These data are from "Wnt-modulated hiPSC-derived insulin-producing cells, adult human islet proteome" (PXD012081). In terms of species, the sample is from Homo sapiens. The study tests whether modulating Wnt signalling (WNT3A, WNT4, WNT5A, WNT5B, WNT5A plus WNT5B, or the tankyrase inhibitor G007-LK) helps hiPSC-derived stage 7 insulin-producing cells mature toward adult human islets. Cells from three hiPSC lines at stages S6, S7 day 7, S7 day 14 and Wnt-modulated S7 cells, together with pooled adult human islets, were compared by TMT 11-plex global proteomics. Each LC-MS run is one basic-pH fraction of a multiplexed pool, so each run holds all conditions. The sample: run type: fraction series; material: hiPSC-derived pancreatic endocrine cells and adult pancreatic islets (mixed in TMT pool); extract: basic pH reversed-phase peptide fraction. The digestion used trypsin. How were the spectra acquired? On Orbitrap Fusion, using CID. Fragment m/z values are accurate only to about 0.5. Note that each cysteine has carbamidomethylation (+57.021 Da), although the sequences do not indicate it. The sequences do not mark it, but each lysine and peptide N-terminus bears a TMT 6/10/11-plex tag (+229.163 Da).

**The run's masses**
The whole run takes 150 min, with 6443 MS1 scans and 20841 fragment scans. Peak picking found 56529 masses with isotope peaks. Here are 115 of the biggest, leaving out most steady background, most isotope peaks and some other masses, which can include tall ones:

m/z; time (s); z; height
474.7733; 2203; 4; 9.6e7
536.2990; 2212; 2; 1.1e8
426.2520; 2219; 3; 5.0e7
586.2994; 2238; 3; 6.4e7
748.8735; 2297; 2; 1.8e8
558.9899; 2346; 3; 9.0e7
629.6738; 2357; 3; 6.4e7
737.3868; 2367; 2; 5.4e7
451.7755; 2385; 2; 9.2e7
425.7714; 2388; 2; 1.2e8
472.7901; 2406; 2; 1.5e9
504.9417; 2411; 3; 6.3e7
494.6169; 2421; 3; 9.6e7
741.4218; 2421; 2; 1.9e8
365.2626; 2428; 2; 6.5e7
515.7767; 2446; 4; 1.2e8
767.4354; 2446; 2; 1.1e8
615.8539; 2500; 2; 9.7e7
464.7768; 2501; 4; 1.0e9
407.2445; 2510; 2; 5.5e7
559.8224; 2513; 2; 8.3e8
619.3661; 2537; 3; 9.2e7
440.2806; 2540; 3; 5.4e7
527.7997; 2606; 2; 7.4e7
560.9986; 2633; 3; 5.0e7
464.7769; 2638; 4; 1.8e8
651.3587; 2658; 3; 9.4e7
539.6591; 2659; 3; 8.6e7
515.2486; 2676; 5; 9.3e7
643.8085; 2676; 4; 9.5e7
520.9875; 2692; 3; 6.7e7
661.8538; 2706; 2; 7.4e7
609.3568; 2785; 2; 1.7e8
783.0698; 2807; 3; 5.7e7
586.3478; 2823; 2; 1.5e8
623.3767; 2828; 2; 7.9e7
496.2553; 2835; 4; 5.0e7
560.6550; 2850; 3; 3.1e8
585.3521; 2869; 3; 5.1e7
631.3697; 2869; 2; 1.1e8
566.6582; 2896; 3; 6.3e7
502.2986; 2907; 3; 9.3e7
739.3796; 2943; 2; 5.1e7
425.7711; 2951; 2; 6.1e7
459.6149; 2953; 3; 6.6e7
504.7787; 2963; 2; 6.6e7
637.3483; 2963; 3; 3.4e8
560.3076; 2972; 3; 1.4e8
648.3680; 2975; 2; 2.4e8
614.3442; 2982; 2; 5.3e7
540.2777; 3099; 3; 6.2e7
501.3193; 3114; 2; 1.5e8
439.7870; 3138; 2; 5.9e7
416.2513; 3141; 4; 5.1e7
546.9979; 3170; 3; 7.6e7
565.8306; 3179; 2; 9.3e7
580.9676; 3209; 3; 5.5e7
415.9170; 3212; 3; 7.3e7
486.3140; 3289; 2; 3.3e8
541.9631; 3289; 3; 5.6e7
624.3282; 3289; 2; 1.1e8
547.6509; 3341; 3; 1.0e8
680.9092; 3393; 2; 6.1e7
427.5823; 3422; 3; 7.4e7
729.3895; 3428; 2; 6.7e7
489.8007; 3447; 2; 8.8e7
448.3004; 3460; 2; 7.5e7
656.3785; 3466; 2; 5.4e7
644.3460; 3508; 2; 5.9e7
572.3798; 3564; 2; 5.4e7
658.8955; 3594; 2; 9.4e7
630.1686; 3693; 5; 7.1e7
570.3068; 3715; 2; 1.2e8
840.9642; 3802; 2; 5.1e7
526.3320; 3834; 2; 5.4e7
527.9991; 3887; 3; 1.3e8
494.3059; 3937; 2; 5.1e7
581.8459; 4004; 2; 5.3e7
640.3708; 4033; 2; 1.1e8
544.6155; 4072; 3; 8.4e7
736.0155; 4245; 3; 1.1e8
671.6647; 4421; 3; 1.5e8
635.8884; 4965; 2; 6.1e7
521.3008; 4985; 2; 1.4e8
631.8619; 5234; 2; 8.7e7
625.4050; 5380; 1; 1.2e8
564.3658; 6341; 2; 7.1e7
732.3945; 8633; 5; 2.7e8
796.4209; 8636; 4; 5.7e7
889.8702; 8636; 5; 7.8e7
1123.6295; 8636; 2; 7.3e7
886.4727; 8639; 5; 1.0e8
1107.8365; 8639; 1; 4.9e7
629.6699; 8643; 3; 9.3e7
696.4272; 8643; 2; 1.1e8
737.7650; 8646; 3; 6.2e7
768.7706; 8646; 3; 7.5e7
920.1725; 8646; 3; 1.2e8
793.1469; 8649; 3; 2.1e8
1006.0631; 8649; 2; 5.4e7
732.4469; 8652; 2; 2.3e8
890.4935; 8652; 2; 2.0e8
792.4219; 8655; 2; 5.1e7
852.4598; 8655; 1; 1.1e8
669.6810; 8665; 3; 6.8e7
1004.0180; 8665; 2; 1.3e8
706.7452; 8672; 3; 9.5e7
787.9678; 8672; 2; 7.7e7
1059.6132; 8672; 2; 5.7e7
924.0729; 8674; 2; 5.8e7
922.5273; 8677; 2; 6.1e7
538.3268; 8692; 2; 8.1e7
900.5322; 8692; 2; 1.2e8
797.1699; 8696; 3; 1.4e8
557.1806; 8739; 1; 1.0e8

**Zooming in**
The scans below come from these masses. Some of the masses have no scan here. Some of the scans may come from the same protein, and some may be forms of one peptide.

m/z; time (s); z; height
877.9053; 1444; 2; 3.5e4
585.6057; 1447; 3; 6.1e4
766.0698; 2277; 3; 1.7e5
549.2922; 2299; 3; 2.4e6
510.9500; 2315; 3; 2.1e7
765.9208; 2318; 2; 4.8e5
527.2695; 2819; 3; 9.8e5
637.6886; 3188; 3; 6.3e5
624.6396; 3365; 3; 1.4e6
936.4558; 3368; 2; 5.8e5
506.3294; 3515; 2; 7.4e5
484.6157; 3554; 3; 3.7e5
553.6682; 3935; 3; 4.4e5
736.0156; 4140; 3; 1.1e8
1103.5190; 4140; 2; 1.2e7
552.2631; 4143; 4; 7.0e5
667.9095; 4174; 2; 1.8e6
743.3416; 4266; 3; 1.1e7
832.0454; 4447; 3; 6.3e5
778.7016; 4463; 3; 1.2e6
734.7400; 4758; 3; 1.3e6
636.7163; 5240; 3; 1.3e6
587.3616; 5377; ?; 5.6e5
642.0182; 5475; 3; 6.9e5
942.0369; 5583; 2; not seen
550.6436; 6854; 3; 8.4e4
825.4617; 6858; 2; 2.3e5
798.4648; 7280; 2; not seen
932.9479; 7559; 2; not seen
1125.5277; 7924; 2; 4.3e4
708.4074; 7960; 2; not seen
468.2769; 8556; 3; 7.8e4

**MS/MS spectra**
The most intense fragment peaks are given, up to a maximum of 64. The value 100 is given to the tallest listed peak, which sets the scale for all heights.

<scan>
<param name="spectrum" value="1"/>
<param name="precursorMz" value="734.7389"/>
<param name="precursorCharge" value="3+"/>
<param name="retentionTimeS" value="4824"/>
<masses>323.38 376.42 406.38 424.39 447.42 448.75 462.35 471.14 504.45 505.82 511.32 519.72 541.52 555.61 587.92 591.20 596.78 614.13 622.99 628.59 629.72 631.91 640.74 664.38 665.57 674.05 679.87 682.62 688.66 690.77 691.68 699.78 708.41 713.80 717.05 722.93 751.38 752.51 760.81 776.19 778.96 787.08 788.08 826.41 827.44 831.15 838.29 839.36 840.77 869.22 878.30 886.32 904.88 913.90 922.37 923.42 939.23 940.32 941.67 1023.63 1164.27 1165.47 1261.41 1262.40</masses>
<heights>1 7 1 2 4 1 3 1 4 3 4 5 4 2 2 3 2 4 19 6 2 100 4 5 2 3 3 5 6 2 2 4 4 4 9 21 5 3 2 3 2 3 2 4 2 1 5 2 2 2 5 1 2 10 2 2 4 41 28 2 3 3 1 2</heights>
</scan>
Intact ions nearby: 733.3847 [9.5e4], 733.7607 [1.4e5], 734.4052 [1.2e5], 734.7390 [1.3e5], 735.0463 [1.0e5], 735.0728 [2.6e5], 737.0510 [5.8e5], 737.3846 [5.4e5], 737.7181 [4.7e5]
Candidates: no reliable match

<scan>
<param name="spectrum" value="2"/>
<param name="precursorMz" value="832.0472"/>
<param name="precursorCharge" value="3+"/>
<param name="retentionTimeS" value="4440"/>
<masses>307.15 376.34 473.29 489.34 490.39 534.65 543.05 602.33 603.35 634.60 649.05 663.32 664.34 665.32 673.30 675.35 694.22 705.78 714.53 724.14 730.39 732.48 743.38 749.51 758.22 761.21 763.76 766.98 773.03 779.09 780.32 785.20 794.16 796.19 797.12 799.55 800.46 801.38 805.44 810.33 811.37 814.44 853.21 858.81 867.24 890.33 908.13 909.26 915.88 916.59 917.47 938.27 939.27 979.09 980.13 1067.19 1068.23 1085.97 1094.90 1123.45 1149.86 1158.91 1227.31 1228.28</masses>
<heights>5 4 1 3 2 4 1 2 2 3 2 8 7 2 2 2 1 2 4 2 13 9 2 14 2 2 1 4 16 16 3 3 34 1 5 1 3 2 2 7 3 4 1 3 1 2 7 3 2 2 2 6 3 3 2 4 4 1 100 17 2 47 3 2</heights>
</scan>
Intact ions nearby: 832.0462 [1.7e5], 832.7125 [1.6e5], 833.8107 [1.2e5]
Candidates:
1) YNGVFQECCQAEDKGAC | 0.99
Source protein: Albumin (ALB, P02769, Bos taurus), a common contaminant
Annotation: y5 779.09, y6 908.13, y7 979.09, b4 663.32, b5 810.33, b6 938.27, b7 1067.19, b8 1227.31, b10++ 758.22, b11++ 794.16, b14++ 1094.90, b15++ 1123.45, b16++ 1158.91, b5 M+1 811.37, y6 M+1 909.26, b6 M+1 939.27, y7 M+1 980.13, b8 M+1 1228.28

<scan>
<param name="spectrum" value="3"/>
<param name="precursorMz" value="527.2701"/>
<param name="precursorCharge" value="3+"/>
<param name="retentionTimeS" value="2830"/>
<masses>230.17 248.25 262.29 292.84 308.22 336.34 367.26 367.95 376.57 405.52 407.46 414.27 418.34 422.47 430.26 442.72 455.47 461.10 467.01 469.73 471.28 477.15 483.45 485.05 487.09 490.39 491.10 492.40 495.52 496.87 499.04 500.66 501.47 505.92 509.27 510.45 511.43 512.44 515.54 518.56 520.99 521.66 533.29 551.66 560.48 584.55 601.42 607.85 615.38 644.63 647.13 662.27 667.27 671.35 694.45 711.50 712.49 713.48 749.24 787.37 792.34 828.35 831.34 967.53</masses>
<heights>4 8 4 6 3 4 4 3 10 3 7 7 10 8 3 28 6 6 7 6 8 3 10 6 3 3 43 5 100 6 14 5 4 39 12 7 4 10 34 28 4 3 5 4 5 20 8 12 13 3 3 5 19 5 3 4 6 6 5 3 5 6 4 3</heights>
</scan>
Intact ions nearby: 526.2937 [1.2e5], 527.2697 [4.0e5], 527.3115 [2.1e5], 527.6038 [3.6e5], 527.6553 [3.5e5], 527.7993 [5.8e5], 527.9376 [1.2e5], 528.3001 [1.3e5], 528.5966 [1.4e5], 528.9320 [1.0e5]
Candidates:
1) QLISCSEDGSVR | 0.99
Source protein: WD repeat-containing protein 41 (WDR41, Q9HAD4)
Annotation: y4 418.34, y5 533.29, y6 662.27, y9++ 499.04, b2 471.28, b3 584.55, b4 671.35, b7-H2O++ 515.54

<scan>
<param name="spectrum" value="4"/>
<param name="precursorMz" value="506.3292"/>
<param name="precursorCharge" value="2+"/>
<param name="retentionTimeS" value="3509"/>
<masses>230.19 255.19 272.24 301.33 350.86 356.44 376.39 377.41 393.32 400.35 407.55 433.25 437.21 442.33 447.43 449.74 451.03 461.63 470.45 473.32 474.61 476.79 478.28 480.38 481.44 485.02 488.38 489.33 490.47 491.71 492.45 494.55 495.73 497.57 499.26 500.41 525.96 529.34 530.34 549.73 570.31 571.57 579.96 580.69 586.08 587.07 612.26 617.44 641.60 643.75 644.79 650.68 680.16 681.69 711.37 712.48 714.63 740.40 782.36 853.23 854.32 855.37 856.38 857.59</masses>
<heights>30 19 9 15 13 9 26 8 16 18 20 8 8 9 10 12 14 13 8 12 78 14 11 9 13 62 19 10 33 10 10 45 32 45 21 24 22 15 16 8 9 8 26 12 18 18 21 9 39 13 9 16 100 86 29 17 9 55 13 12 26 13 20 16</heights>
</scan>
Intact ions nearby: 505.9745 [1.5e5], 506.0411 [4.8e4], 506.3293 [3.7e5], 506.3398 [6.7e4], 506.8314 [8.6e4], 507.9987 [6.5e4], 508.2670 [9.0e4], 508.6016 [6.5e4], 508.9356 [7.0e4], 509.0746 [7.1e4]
Candidates:
1) AVLGAVPR | 0.99
Source protein: Alpha-N-acetylglucosaminidase (NAGLU, P54802)
Annotation: y2 272.24, y4 442.33, y5 499.26, y6 612.26, y7 711.37, b2 400.35, b4 570.31, b6 740.40, p-H2O++ 497.57, y7 M+1 712.48

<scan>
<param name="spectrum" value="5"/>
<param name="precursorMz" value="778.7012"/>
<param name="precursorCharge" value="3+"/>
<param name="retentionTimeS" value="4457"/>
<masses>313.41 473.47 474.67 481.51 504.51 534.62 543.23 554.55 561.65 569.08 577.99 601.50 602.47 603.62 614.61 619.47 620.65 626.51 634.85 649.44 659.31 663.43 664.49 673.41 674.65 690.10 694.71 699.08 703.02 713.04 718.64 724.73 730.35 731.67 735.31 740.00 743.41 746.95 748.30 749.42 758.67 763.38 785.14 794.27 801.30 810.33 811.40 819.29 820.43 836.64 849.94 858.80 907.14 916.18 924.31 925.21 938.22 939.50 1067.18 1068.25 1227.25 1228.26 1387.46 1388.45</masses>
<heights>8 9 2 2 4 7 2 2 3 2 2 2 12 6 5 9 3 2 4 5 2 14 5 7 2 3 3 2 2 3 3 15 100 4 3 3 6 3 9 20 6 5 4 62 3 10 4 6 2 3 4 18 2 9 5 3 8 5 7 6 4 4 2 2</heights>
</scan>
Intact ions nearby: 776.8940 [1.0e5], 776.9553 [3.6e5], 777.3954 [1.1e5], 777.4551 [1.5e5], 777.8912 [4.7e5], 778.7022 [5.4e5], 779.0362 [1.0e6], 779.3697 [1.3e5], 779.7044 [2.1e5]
Relative to scan 2, the neutral mass is about 160.04 Da lighter. Recurring here: scan 2's b4, b5 and b11++. Moved by the same mass: that scan's y5 to 619.47 (y4 here), y6 to 748.30 (y5 here), y7 to 819.29 (y6 here).
Candidates:
1) YNGVFQECCQAEDKGA | 0.99
Source protein: Albumin (ALB, P02769, Bos taurus), a common contaminant
Annotation: y4 619.47, y5 748.30, y6 819.29, b4 663.43, b5 810.33, b9 1387.46, b11++ 794.27, b12++ 858.80, b13++ 916.18, y5-H2O 730.35, y6-H2O 801.30, b10-H2O++ 749.42, y4 M+1 620.65, b4 M+1 664.49, b5 M+1 811.40, y6 M+1 820.43, b9 M+1 1388.45

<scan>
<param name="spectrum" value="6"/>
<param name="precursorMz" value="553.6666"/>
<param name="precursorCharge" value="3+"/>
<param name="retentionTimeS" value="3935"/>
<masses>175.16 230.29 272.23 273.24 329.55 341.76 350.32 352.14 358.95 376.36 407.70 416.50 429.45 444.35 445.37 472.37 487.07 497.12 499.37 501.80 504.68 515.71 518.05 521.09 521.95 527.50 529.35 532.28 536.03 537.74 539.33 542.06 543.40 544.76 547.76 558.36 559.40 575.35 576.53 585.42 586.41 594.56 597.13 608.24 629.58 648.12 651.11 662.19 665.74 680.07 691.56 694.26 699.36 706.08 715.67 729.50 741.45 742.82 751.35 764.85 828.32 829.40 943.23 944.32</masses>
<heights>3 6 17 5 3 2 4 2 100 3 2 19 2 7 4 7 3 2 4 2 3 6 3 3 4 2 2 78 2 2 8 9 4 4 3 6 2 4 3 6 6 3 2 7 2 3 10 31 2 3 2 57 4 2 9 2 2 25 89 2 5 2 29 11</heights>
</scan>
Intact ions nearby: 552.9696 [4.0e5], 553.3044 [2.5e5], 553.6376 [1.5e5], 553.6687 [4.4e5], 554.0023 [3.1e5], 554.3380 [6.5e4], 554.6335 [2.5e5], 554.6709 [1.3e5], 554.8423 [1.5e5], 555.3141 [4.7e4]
Candidates:
1) EIINEDIAKR | 0.99
Source protein: Protein disulfide-isomerase A6 (PDIA6, Q15084)
Annotation: y1 175.16, y2 532.28, y5++ 416.50, y9++ 651.11, b5 828.32, b6 943.23, b9++ 742.82, b5 M+1 829.40, b6 M+1 944.32

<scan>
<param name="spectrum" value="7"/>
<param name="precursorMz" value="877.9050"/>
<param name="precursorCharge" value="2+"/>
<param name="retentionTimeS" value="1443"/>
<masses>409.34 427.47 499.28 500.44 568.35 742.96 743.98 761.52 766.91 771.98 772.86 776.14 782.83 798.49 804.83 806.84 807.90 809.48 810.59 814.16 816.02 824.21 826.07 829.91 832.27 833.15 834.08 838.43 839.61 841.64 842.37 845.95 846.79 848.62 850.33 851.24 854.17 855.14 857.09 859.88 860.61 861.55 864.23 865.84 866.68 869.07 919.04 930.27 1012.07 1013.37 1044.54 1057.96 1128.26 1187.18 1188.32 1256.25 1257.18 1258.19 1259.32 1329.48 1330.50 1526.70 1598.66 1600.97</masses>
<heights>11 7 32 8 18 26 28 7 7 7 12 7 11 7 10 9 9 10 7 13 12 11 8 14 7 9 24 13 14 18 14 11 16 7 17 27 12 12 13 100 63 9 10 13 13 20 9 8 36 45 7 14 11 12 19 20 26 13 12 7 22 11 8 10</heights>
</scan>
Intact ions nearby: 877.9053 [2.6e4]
Candidates:
1) GPDEDGEEEAAPGPR | 0.99
Source protein: Protein tweety homolog 3 (TTYH3, Q9C0H2)
Annotation: y8 826.07, y10 1012.07, y12 1256.25, b3 499.28, b5 742.96, b9 1187.18, b11 1329.48, a6 771.98, b3 M+1 500.44

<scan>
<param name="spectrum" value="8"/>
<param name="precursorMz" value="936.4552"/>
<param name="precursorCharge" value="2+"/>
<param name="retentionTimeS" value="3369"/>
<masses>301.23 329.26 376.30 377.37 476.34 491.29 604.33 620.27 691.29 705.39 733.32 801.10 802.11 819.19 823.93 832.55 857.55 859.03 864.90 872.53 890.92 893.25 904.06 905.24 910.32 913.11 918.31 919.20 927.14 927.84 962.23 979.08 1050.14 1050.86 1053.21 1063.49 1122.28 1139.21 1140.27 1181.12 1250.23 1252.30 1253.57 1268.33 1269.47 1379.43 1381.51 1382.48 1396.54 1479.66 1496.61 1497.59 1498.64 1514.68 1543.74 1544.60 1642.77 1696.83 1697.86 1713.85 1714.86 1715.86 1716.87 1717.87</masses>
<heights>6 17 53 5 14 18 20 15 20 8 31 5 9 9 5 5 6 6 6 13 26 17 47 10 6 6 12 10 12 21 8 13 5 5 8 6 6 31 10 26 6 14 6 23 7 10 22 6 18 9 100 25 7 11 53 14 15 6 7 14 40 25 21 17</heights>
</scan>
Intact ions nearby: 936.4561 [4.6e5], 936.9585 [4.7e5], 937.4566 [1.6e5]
Candidates:
1) VFQECCQAEDK | 0.99
Source protein: Albumin (ALB, P02769, Bos taurus), a common contaminant
Annotation: y1 376.30, y2 491.29, y3 620.27, y4 691.29, y5 819.19, y7 1139.21, y8 1268.33, y9 1396.54, y10 1543.74, b1 329.26, b2 476.34, b3 604.33, b4 733.32, b5 893.25, b6 1053.21, b8 1252.30, b9 1381.51, b10 1496.61, y6-NH3 962.23, y7-NH3 1122.28, y9-NH3 1379.43, b10-NH3 1479.66, a1 301.23, a4 705.39, p-H2O++ 927.14, y1 M+1 377.37, y7 M+1 1140.27, y8 M+1 1269.47, b9 M+1 1382.48, b10 M+1 1497.59, y10 M+1 1544.60

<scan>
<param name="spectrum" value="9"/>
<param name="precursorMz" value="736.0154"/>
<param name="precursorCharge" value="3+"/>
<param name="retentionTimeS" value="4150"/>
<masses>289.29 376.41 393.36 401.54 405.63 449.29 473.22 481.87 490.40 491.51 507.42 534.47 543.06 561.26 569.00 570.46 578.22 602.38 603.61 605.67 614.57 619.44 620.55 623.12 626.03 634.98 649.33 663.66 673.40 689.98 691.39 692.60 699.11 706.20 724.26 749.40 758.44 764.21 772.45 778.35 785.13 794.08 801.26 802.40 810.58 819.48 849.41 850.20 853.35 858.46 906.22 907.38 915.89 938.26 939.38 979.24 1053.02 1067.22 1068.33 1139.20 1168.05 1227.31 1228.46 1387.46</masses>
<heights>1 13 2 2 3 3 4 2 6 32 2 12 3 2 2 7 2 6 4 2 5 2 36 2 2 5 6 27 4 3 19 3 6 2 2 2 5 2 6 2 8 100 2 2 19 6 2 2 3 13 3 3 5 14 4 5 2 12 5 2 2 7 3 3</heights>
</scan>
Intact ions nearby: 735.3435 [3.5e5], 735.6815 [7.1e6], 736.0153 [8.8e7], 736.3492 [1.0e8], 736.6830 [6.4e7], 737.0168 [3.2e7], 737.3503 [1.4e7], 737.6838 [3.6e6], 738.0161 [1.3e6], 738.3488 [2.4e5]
Against scan 5, the neutral mass is about 128.06 Da lighter. The peaks in common include that scan's b4, b5, b9, b11++, b12++ and b13++. Moved by the same mass: scan 5's y4 to 491.51 (y2 here), y5 to 620.55 (y3 here), y6 to 691.39 (y4 here).
Candidates:
1) YNGVFQECCQAEDK | 0.99
Source protein: Albumin (ALB, P02769, Bos taurus), a common contaminant
Annotation: y1 376.41, y2 491.51, y3 620.55, y4 691.39, y5 819.48, y7++ 570.46, y8++ 634.98, y9++ 699.11, y10++ 772.45, b1 393.36, b4 663.66, b5 810.58, b6 938.26, b7++ 534.47, b8++ 614.57, b9 1387.46, b10++ 758.44, b11++ 794.08, b12++ 858.46, b13++ 915.89, y3-H2O 602.38, y4-H2O 673.40, b12-H2O++ 849.41, b6 M+1 939.38

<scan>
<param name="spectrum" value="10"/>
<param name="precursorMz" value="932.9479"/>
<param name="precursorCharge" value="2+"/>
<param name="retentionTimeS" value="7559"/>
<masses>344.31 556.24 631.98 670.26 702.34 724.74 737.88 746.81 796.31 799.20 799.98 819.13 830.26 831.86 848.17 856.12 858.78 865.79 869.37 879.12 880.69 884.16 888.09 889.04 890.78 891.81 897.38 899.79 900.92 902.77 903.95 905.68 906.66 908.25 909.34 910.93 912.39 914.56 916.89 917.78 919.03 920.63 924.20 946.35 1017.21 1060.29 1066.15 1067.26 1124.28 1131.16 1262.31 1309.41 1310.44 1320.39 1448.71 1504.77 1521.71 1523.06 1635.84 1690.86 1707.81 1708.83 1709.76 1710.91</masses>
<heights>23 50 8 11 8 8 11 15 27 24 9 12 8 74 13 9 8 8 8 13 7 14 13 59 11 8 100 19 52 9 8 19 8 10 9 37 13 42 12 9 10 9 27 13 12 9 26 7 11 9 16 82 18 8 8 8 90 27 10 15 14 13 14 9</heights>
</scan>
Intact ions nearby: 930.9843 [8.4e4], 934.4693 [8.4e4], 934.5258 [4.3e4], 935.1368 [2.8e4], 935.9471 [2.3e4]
Candidates:
1) NPDNEFANMWIER | 0.99
Source protein: Dedicator of cytokinesis protein 1 (DOCK1, Q14185)
Annotation: y6 848.17, y10 1309.41, y12 1521.71, b1 344.31, b3 556.24, b4 670.26, b5 799.20, b6 946.35, b7 1017.21, b9 1262.31, b10 1448.71, b12 1690.86, y6-H2O 830.26, y10 M+1 1310.44

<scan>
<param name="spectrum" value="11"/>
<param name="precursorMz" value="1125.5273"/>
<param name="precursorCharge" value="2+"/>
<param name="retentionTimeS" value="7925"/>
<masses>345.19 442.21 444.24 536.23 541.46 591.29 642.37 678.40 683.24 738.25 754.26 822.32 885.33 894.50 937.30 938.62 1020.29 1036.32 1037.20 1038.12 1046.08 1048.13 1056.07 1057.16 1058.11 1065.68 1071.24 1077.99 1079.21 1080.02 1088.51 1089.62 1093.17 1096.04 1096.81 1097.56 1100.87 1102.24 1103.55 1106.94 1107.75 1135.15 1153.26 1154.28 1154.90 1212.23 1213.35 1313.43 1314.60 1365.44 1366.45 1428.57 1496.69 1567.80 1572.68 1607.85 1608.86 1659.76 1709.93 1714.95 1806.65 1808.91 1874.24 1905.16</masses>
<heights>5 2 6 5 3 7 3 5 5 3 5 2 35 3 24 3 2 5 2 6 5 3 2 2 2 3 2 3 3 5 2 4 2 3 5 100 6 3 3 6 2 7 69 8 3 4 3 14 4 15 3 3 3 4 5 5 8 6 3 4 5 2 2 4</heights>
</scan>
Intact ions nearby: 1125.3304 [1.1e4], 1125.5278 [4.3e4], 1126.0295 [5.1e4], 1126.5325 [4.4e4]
Candidates:
1) DVFSGSDTDPDMAFCK | 0.99
Source protein: Multifunctional procollagen lysine hydroxylase and glycosyltransferase LH3 (PLOD3, O60568)
Annotation: y2 536.23, y3 683.24, y4 754.26, y5 885.33, y7 1097.56, y9 1313.43, y10 1428.57, y12 1572.68, y13 1659.76, y14 1806.65, b1 345.19, b2 444.24, b3 591.29, b4 678.40, b6 822.32, b7 937.30, b9 1153.26, b11 1365.44, b12 1496.69, b8-H2O 1020.29, b9 M+1 1154.28, y9 M+1 1314.60, b11 M+1 1366.45

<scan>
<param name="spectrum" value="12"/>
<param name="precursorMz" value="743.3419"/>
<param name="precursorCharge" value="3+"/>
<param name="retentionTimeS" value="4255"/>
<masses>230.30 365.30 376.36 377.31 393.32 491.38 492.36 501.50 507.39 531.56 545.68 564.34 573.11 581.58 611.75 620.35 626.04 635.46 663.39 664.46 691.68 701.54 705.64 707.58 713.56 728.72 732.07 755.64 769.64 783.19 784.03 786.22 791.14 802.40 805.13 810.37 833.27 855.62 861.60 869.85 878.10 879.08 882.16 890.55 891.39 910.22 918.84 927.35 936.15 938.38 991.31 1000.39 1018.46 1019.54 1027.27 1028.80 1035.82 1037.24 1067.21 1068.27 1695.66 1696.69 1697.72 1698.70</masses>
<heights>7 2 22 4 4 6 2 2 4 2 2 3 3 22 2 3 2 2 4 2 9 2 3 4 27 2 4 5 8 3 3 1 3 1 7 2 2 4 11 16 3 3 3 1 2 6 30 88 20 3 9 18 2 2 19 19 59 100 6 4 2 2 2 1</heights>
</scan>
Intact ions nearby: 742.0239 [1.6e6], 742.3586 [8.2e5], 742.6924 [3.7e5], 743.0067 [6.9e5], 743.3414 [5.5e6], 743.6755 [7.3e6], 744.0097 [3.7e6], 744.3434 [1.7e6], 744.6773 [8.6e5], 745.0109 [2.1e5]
Candidates: unidentified

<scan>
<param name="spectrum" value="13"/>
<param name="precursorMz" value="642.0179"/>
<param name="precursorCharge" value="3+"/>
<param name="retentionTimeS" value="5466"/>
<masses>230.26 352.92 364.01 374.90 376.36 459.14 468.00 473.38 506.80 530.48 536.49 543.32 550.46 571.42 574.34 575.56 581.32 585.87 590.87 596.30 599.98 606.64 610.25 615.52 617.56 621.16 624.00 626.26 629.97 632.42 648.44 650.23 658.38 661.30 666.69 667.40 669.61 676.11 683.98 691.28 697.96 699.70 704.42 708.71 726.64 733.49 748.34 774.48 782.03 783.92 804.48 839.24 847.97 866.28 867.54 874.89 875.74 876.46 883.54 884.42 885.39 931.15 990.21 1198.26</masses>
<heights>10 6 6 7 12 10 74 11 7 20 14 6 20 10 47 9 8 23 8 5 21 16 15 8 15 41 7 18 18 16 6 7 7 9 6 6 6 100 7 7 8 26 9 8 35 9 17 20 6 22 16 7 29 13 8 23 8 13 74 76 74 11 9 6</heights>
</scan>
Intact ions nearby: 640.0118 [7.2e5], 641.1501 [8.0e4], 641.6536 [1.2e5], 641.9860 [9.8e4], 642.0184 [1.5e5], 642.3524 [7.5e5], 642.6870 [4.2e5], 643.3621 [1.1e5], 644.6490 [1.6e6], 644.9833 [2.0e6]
Candidates: no reliable match

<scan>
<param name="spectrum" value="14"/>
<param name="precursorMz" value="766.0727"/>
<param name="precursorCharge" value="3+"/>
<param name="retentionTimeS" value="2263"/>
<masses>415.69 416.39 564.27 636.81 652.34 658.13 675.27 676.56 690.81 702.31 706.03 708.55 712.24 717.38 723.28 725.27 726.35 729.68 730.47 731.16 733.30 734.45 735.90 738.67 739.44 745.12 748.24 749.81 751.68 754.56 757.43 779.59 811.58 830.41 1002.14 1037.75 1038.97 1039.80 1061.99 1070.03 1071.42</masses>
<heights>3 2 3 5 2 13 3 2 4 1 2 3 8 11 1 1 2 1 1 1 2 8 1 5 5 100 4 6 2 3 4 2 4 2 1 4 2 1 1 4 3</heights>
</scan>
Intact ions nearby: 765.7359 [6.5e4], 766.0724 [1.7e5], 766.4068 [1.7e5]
Candidates:
1) EGGSDLGM(+15.99)SGNSEPKK | 0.90
Source protein: DNA mismatch repair protein Msh3 (MSH3, P20585)
Annotation: y3 830.41, y11++ 811.58, b5 675.27, y9-H2O++ 717.38

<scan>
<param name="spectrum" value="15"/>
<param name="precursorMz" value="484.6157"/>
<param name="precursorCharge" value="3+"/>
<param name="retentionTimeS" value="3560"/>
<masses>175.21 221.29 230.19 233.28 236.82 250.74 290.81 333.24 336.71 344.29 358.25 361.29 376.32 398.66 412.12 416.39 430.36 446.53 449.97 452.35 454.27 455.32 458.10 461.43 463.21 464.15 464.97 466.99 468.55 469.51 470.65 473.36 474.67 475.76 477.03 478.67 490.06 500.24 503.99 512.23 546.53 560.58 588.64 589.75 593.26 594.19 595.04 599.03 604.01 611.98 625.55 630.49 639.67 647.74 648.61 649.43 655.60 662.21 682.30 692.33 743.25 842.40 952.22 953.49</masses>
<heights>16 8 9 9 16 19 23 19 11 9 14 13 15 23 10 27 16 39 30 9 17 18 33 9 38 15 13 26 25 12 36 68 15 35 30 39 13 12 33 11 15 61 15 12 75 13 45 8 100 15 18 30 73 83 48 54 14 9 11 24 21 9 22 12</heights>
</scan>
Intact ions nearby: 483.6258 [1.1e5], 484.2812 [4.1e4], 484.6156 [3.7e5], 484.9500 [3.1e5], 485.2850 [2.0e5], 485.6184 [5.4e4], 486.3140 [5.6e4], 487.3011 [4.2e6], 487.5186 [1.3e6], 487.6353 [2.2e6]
Candidates:
1) NRPYVFLSAR | 0.99
Source protein: Cytosolic carboxypeptidase 1 (AGTPBP1, Q9UPW5)
Annotation: y1 175.21, y3 333.24, y5 593.26, y6 692.33, y8++ 477.03, b1 344.29, b2 500.24, b2++ 250.74, b5++ 430.36, b6++ 503.99, b7++ 560.58, b8++ 604.01, b9++ 639.67, b4-NH3 743.25, b9-H2O++ 630.49, p-H2O+++ 478.67, y5 M+1 594.19

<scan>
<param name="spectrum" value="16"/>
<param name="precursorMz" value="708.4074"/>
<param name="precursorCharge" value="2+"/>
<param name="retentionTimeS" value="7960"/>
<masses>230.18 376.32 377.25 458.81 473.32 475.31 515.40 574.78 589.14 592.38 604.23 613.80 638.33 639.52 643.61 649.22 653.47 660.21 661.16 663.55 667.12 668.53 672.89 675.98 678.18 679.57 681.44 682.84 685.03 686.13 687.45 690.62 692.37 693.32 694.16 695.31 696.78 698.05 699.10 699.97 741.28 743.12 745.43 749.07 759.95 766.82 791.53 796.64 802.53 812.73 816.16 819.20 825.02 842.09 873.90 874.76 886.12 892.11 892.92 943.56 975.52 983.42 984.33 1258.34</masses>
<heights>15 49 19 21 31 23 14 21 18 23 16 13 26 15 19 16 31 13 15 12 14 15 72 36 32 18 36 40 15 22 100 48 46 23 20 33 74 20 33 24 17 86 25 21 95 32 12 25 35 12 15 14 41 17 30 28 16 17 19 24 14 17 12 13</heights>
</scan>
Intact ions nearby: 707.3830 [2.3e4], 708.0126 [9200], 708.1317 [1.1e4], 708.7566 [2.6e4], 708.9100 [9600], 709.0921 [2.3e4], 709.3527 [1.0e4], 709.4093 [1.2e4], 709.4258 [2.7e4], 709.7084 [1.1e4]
Candidates:
1) FFGNFTPK | 0.98
Source protein: Limb region 1 protein homolog (LMBR1, Q8WVP7)
Annotation: y1 376.32, y2 473.32, b4 695.31, b6 943.56, p-H2O++ 699.10

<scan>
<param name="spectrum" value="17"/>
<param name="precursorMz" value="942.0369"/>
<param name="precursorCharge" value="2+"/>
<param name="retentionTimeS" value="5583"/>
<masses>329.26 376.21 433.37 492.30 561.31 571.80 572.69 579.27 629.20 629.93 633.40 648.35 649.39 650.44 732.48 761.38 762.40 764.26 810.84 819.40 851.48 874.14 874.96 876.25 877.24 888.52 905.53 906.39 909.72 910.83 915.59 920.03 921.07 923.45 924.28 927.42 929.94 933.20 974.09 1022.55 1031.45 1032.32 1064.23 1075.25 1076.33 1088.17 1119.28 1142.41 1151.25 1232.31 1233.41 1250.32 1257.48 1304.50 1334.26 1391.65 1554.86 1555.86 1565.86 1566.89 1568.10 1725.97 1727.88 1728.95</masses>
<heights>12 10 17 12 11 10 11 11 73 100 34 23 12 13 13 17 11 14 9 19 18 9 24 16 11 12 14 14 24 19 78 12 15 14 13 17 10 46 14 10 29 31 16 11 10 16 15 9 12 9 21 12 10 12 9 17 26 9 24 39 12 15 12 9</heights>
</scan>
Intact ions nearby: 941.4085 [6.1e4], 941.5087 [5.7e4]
Candidates:
1) VYSANSVNSVSLGK | 0.99
Source protein: Cytosolic carboxypeptidase 1 (AGTPBP1, Q9UPW5)
Annotation: y1 376.21, y2 433.37, y4 633.40, y5 732.48, y6 819.40, y8 1032.32, y11 1304.50, y12 1391.65, y13 1554.86, b1 329.26, b2 492.30, b3 579.27, b4 650.44, b5 764.26, b6 851.48, b3-H2O 561.31, y10 or b10-NH3 1233.41, p-H2O++ 933.20, y13 M+1 1555.86

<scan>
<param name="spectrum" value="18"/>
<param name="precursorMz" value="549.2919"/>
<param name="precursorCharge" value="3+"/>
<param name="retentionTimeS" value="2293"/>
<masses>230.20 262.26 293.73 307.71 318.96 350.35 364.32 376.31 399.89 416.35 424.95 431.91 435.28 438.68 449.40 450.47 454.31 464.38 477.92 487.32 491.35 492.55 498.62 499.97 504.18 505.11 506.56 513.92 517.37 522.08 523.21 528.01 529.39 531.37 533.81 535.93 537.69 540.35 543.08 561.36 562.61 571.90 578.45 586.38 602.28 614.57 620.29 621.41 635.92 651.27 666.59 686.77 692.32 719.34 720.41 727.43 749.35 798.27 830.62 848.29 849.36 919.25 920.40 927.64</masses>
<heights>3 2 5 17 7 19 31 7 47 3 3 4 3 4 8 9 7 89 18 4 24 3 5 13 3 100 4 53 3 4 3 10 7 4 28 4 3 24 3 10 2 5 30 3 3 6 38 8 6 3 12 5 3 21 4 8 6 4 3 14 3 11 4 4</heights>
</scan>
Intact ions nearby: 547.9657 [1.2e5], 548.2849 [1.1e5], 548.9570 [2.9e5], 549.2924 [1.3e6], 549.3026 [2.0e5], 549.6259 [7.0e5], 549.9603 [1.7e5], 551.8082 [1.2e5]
Candidates:
1) SHCIAEVEKD | 0.99
Source protein: Albumin (ALB, P02769, Bos taurus), a common contaminant
Annotation: y2 491.35, y3 620.29, y4 719.34, y5 848.29, y6 919.25, b2 454.31, b3++ 307.71, b4 727.43, b4++ 364.32, b5 798.27, b5++ 399.89, b6++ 464.38, b7++ 513.92, b8++ 578.45, b9+++ 505.11, y3-H2O 602.28, y2 M+1 492.55, y3 M+1 621.41, y4 M+1 720.41, y5 M+1 849.36, y6 M+1 920.40

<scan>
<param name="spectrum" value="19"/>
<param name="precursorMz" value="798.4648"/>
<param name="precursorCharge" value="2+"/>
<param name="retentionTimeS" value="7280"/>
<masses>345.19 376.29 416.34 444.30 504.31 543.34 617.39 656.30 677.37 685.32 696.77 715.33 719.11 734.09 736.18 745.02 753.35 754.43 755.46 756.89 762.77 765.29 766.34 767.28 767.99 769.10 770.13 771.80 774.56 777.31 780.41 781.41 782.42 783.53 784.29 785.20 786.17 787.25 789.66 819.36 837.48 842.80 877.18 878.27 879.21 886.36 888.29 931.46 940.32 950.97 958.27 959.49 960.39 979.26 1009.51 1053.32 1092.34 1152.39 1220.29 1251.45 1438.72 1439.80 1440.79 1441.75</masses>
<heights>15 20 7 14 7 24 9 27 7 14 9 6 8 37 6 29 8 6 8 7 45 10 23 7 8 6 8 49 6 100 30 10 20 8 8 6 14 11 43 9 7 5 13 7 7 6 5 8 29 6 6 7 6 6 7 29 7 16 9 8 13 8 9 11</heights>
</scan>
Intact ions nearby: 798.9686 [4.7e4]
Candidates:
1) DVVLYCLQK | 0.99
Source protein: BCL-6 corepressor-like protein 1 (BCORL1, Q5H9F3)
Annotation: y1 376.29, y2 504.31, y3 617.39, y4 777.31, y5 940.32, y6 1053.32, y7 1152.39, y8 1251.45, b1 345.19, b2 444.30, b3 543.34, b4 656.30, b5 819.36, b6 979.26, b7 1092.34, a2 416.34, p-H2O++ 789.66

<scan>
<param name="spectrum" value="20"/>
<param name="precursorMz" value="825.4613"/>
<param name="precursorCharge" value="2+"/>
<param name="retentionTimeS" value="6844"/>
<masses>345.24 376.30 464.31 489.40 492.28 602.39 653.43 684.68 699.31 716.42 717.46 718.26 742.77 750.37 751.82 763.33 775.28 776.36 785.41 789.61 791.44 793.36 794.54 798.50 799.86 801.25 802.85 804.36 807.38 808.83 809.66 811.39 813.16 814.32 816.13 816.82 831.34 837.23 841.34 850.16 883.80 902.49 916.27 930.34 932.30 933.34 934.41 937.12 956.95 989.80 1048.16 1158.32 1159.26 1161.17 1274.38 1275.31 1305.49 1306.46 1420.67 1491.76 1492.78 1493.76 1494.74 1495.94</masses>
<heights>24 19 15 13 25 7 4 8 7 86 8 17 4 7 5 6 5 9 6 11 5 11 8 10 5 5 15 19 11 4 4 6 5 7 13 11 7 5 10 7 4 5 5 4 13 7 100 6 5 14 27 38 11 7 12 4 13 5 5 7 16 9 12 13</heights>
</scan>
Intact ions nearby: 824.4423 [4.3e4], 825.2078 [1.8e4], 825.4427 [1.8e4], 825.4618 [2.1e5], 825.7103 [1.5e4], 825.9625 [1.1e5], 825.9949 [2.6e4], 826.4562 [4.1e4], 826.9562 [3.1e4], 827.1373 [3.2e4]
Candidates:
1) DFPETN(+0.98)NILK | 0.90
2) DFPETNN(+0.98)ILK | 0.05
Localization is not certain.
Source protein: GMP synthase [glutamine-hydrolyzing] (GMPS, P49915)
Annotation (first sequence): y1 376.30, y2 489.40, y3 602.39, y4 716.42, y5 831.34, y6 932.30, y8 1158.32, y9 1305.49, y9++ 653.43, b1 345.24, b2 492.28, b4 718.26, b6 934.41, b7 1048.16, b9 1274.38, y4-NH3 699.31, y5-NH3 814.32, b5-H2O 801.25, b6-H2O 916.27, a2 464.31, p-H2O++ 816.13, y4 M+1 717.46, y6 M+1 933.34, y8 M+1 1159.26, b9 M+1 1275.31, y9 M+1 1306.46

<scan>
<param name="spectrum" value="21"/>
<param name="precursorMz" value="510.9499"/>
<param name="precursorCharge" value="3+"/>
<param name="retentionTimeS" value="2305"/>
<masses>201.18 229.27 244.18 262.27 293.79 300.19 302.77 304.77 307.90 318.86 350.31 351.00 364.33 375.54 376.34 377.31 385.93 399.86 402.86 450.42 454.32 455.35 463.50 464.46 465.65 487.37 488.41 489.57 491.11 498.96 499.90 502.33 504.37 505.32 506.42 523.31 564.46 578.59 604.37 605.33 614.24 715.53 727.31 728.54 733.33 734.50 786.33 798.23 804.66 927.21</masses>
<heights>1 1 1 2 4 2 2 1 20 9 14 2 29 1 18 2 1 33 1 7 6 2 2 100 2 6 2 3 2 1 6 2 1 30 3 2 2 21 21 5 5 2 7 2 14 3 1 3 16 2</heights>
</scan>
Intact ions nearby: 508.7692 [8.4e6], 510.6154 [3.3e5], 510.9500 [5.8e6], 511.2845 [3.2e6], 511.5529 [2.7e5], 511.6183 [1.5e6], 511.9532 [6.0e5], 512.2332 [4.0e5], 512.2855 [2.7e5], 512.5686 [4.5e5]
Compared with scan 18, the neutral mass is about 115.03 Da lighter. Recurring here: scan 18's b2, b3++, b4, b4++, b5, b5++, b6++ and b8++. Shifted by that mass: scan 18's y2 to 376.34 (y1 here), y3 to 505.32 (y2 here), y4 to 604.37 (y3 here), y5 to 733.33 (y4 here), y6 to 804.66 (y5 here).
Candidates:
1) SHCIAEVEK | 0.99
Source protein: Albumin (ALB, P02769, Bos taurus), a common contaminant
Annotation: y1 376.34, y2 505.32, y3 604.37, y4 733.33, y5 804.66, b2 454.32, b3 614.24, b3++ 307.90, b4 727.31, b4++ 364.33, b5 798.23, b5++ 399.86, b6++ 464.46, b8++ 578.59, y2-H2O 487.37, y6-H2O++ 450.42, y1 M+1 377.31, b2 M+1 455.35, y2-H2O M+1 488.41, y2 M+1 506.42, y3 M+1 605.33, y4 M+1 734.50

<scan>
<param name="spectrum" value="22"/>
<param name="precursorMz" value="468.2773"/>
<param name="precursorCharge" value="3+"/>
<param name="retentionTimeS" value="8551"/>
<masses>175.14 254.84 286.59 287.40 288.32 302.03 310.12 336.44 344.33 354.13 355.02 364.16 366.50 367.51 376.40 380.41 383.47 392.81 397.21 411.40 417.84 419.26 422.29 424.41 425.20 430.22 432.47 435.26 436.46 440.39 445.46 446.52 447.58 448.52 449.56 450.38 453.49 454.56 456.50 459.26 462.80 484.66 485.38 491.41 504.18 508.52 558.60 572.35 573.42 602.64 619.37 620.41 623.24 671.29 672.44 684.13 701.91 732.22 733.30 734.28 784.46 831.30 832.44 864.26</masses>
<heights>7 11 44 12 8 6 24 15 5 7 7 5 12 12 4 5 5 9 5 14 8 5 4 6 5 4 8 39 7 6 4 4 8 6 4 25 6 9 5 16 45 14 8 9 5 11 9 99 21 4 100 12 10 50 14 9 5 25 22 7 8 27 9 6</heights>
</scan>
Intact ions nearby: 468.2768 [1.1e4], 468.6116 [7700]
Candidates:
1) FNQLVHFLR | 0.99
Source protein: ATP-dependent RNA helicase DDX55 (DDX55, Q8NHQ9)
Annotation: y1 175.14, y3 435.26, y4 572.35, y4++ 286.59, y5 671.29, y5++ 336.44, y6 784.46, y6++ 392.81, b2 491.41, b3 619.37, b4 732.22, b5 831.30, b6++ 484.66, b7++ 558.60, y4 M+1 573.42, b3 M+1 620.41, y5 M+1 672.44, b5 M+1 832.44

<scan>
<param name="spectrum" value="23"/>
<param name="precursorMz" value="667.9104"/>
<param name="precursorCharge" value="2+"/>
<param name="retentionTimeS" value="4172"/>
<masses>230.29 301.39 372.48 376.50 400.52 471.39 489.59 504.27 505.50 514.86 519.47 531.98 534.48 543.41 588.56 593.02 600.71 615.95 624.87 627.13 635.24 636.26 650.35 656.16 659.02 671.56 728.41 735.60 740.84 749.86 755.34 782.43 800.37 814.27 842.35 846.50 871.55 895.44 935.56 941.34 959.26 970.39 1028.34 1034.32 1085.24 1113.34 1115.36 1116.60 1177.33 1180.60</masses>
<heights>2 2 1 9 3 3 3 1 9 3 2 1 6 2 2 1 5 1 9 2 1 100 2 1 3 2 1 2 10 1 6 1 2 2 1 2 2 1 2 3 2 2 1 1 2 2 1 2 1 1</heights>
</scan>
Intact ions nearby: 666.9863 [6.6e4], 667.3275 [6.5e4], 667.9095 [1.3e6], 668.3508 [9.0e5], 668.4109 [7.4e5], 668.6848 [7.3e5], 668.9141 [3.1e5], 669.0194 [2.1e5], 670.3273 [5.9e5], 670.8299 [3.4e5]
Candidates:
1) AVAEM(+15.99)VLK | 0.90
Source protein: FAD-dependent oxidoreductase domain-containing protein 1 (FOXRED1, Q96CU9)
Annotation: y1 376.50, y2 489.59, y6 935.56, b1 301.39, b2 400.52, b3 471.39, b4 600.71, p-H2O++ 659.02

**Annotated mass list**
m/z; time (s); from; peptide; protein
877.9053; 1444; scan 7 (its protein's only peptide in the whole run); GPDEDGEEEAAPGPR; TTYH3 (rests on one peptide)
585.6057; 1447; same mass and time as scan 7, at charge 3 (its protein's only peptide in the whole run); GPDEDGEEEAAPGPR; TTYH3 (rests on one peptide)
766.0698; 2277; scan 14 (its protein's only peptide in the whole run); EGGSDLGM(+15.99)SGNSEPKK; MSH3 (rests on one peptide)
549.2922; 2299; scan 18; SHCIAEVEKD; ALB of Bos taurus, a contaminant
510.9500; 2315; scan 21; SHCIAEVEK; ALB of Bos taurus, a contaminant
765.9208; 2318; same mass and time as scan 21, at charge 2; SHCIAEVEK; ALB of Bos taurus, a contaminant
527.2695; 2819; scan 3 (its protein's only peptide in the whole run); QLISCSEDGSVR; WDR41 (rests on one peptide)
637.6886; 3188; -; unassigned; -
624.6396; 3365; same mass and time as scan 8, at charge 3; VFQECCQAEDK; ALB of Bos taurus, a contaminant
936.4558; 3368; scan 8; VFQECCQAEDK; ALB of Bos taurus, a contaminant
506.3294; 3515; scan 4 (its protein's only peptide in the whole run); AVLGAVPR; NAGLU (rests on one peptide)
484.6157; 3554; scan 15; NRPYVFLSAR; AGTPBP1
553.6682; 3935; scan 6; EIINEDIAKR; PDIA6
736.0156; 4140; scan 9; YNGVFQECCQAEDK; ALB of Bos taurus, a contaminant
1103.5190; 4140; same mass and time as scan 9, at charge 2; YNGVFQECCQAEDK; ALB of Bos taurus, a contaminant
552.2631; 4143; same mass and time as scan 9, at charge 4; YNGVFQECCQAEDK; ALB of Bos taurus, a contaminant
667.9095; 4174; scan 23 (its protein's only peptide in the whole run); AVAEM(+15.99)VLK; FOXRED1 (rests on one peptide)
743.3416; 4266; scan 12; unassigned; -
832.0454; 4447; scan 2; YNGVFQECCQAEDKGAC; ALB of Bos taurus, a contaminant
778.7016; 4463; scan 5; YNGVFQECCQAEDKGA; ALB of Bos taurus, a contaminant
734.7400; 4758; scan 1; unassigned; -
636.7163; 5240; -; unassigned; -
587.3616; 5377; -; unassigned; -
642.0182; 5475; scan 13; unassigned; -
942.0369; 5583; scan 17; VYSANSVNSVSLGK; AGTPBP1
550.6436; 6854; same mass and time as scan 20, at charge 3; DFPETN(+0.98)NILK (site uncertain); GMPS
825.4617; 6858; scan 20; DFPETN(+0.98)NILK (site uncertain); GMPS
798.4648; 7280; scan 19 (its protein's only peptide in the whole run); DVVLYCLQK; BCORL1 (rests on one peptide)
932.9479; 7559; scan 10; NPDNEFANMWIER; DOCK1
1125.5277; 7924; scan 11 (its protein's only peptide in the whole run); DVFSGSDTDPDMAFCK; PLOD3 (rests on one peptide)
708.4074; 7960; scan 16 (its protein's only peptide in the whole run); FFGNFTPK; LMBR1 (rests on one peptide)
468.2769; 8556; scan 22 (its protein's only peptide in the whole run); FNQLVHFLR; DDX55 (rests on one peptide)

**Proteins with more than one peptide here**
- Scans 2, 5, 8, 9, 18 and 21: 6 peptides of Albumin (ALB, P02769, Bos taurus), a common contaminant. These scans cover residues 184-200 and 310-319 of its 607 residues.
- Scans 15 and 17: 2 peptides of Cytosolic carboxypeptidase 1 (AGTPBP1, Q9UPW5). These scans cover residues 185-198 and 909-918 of its 1226 residues.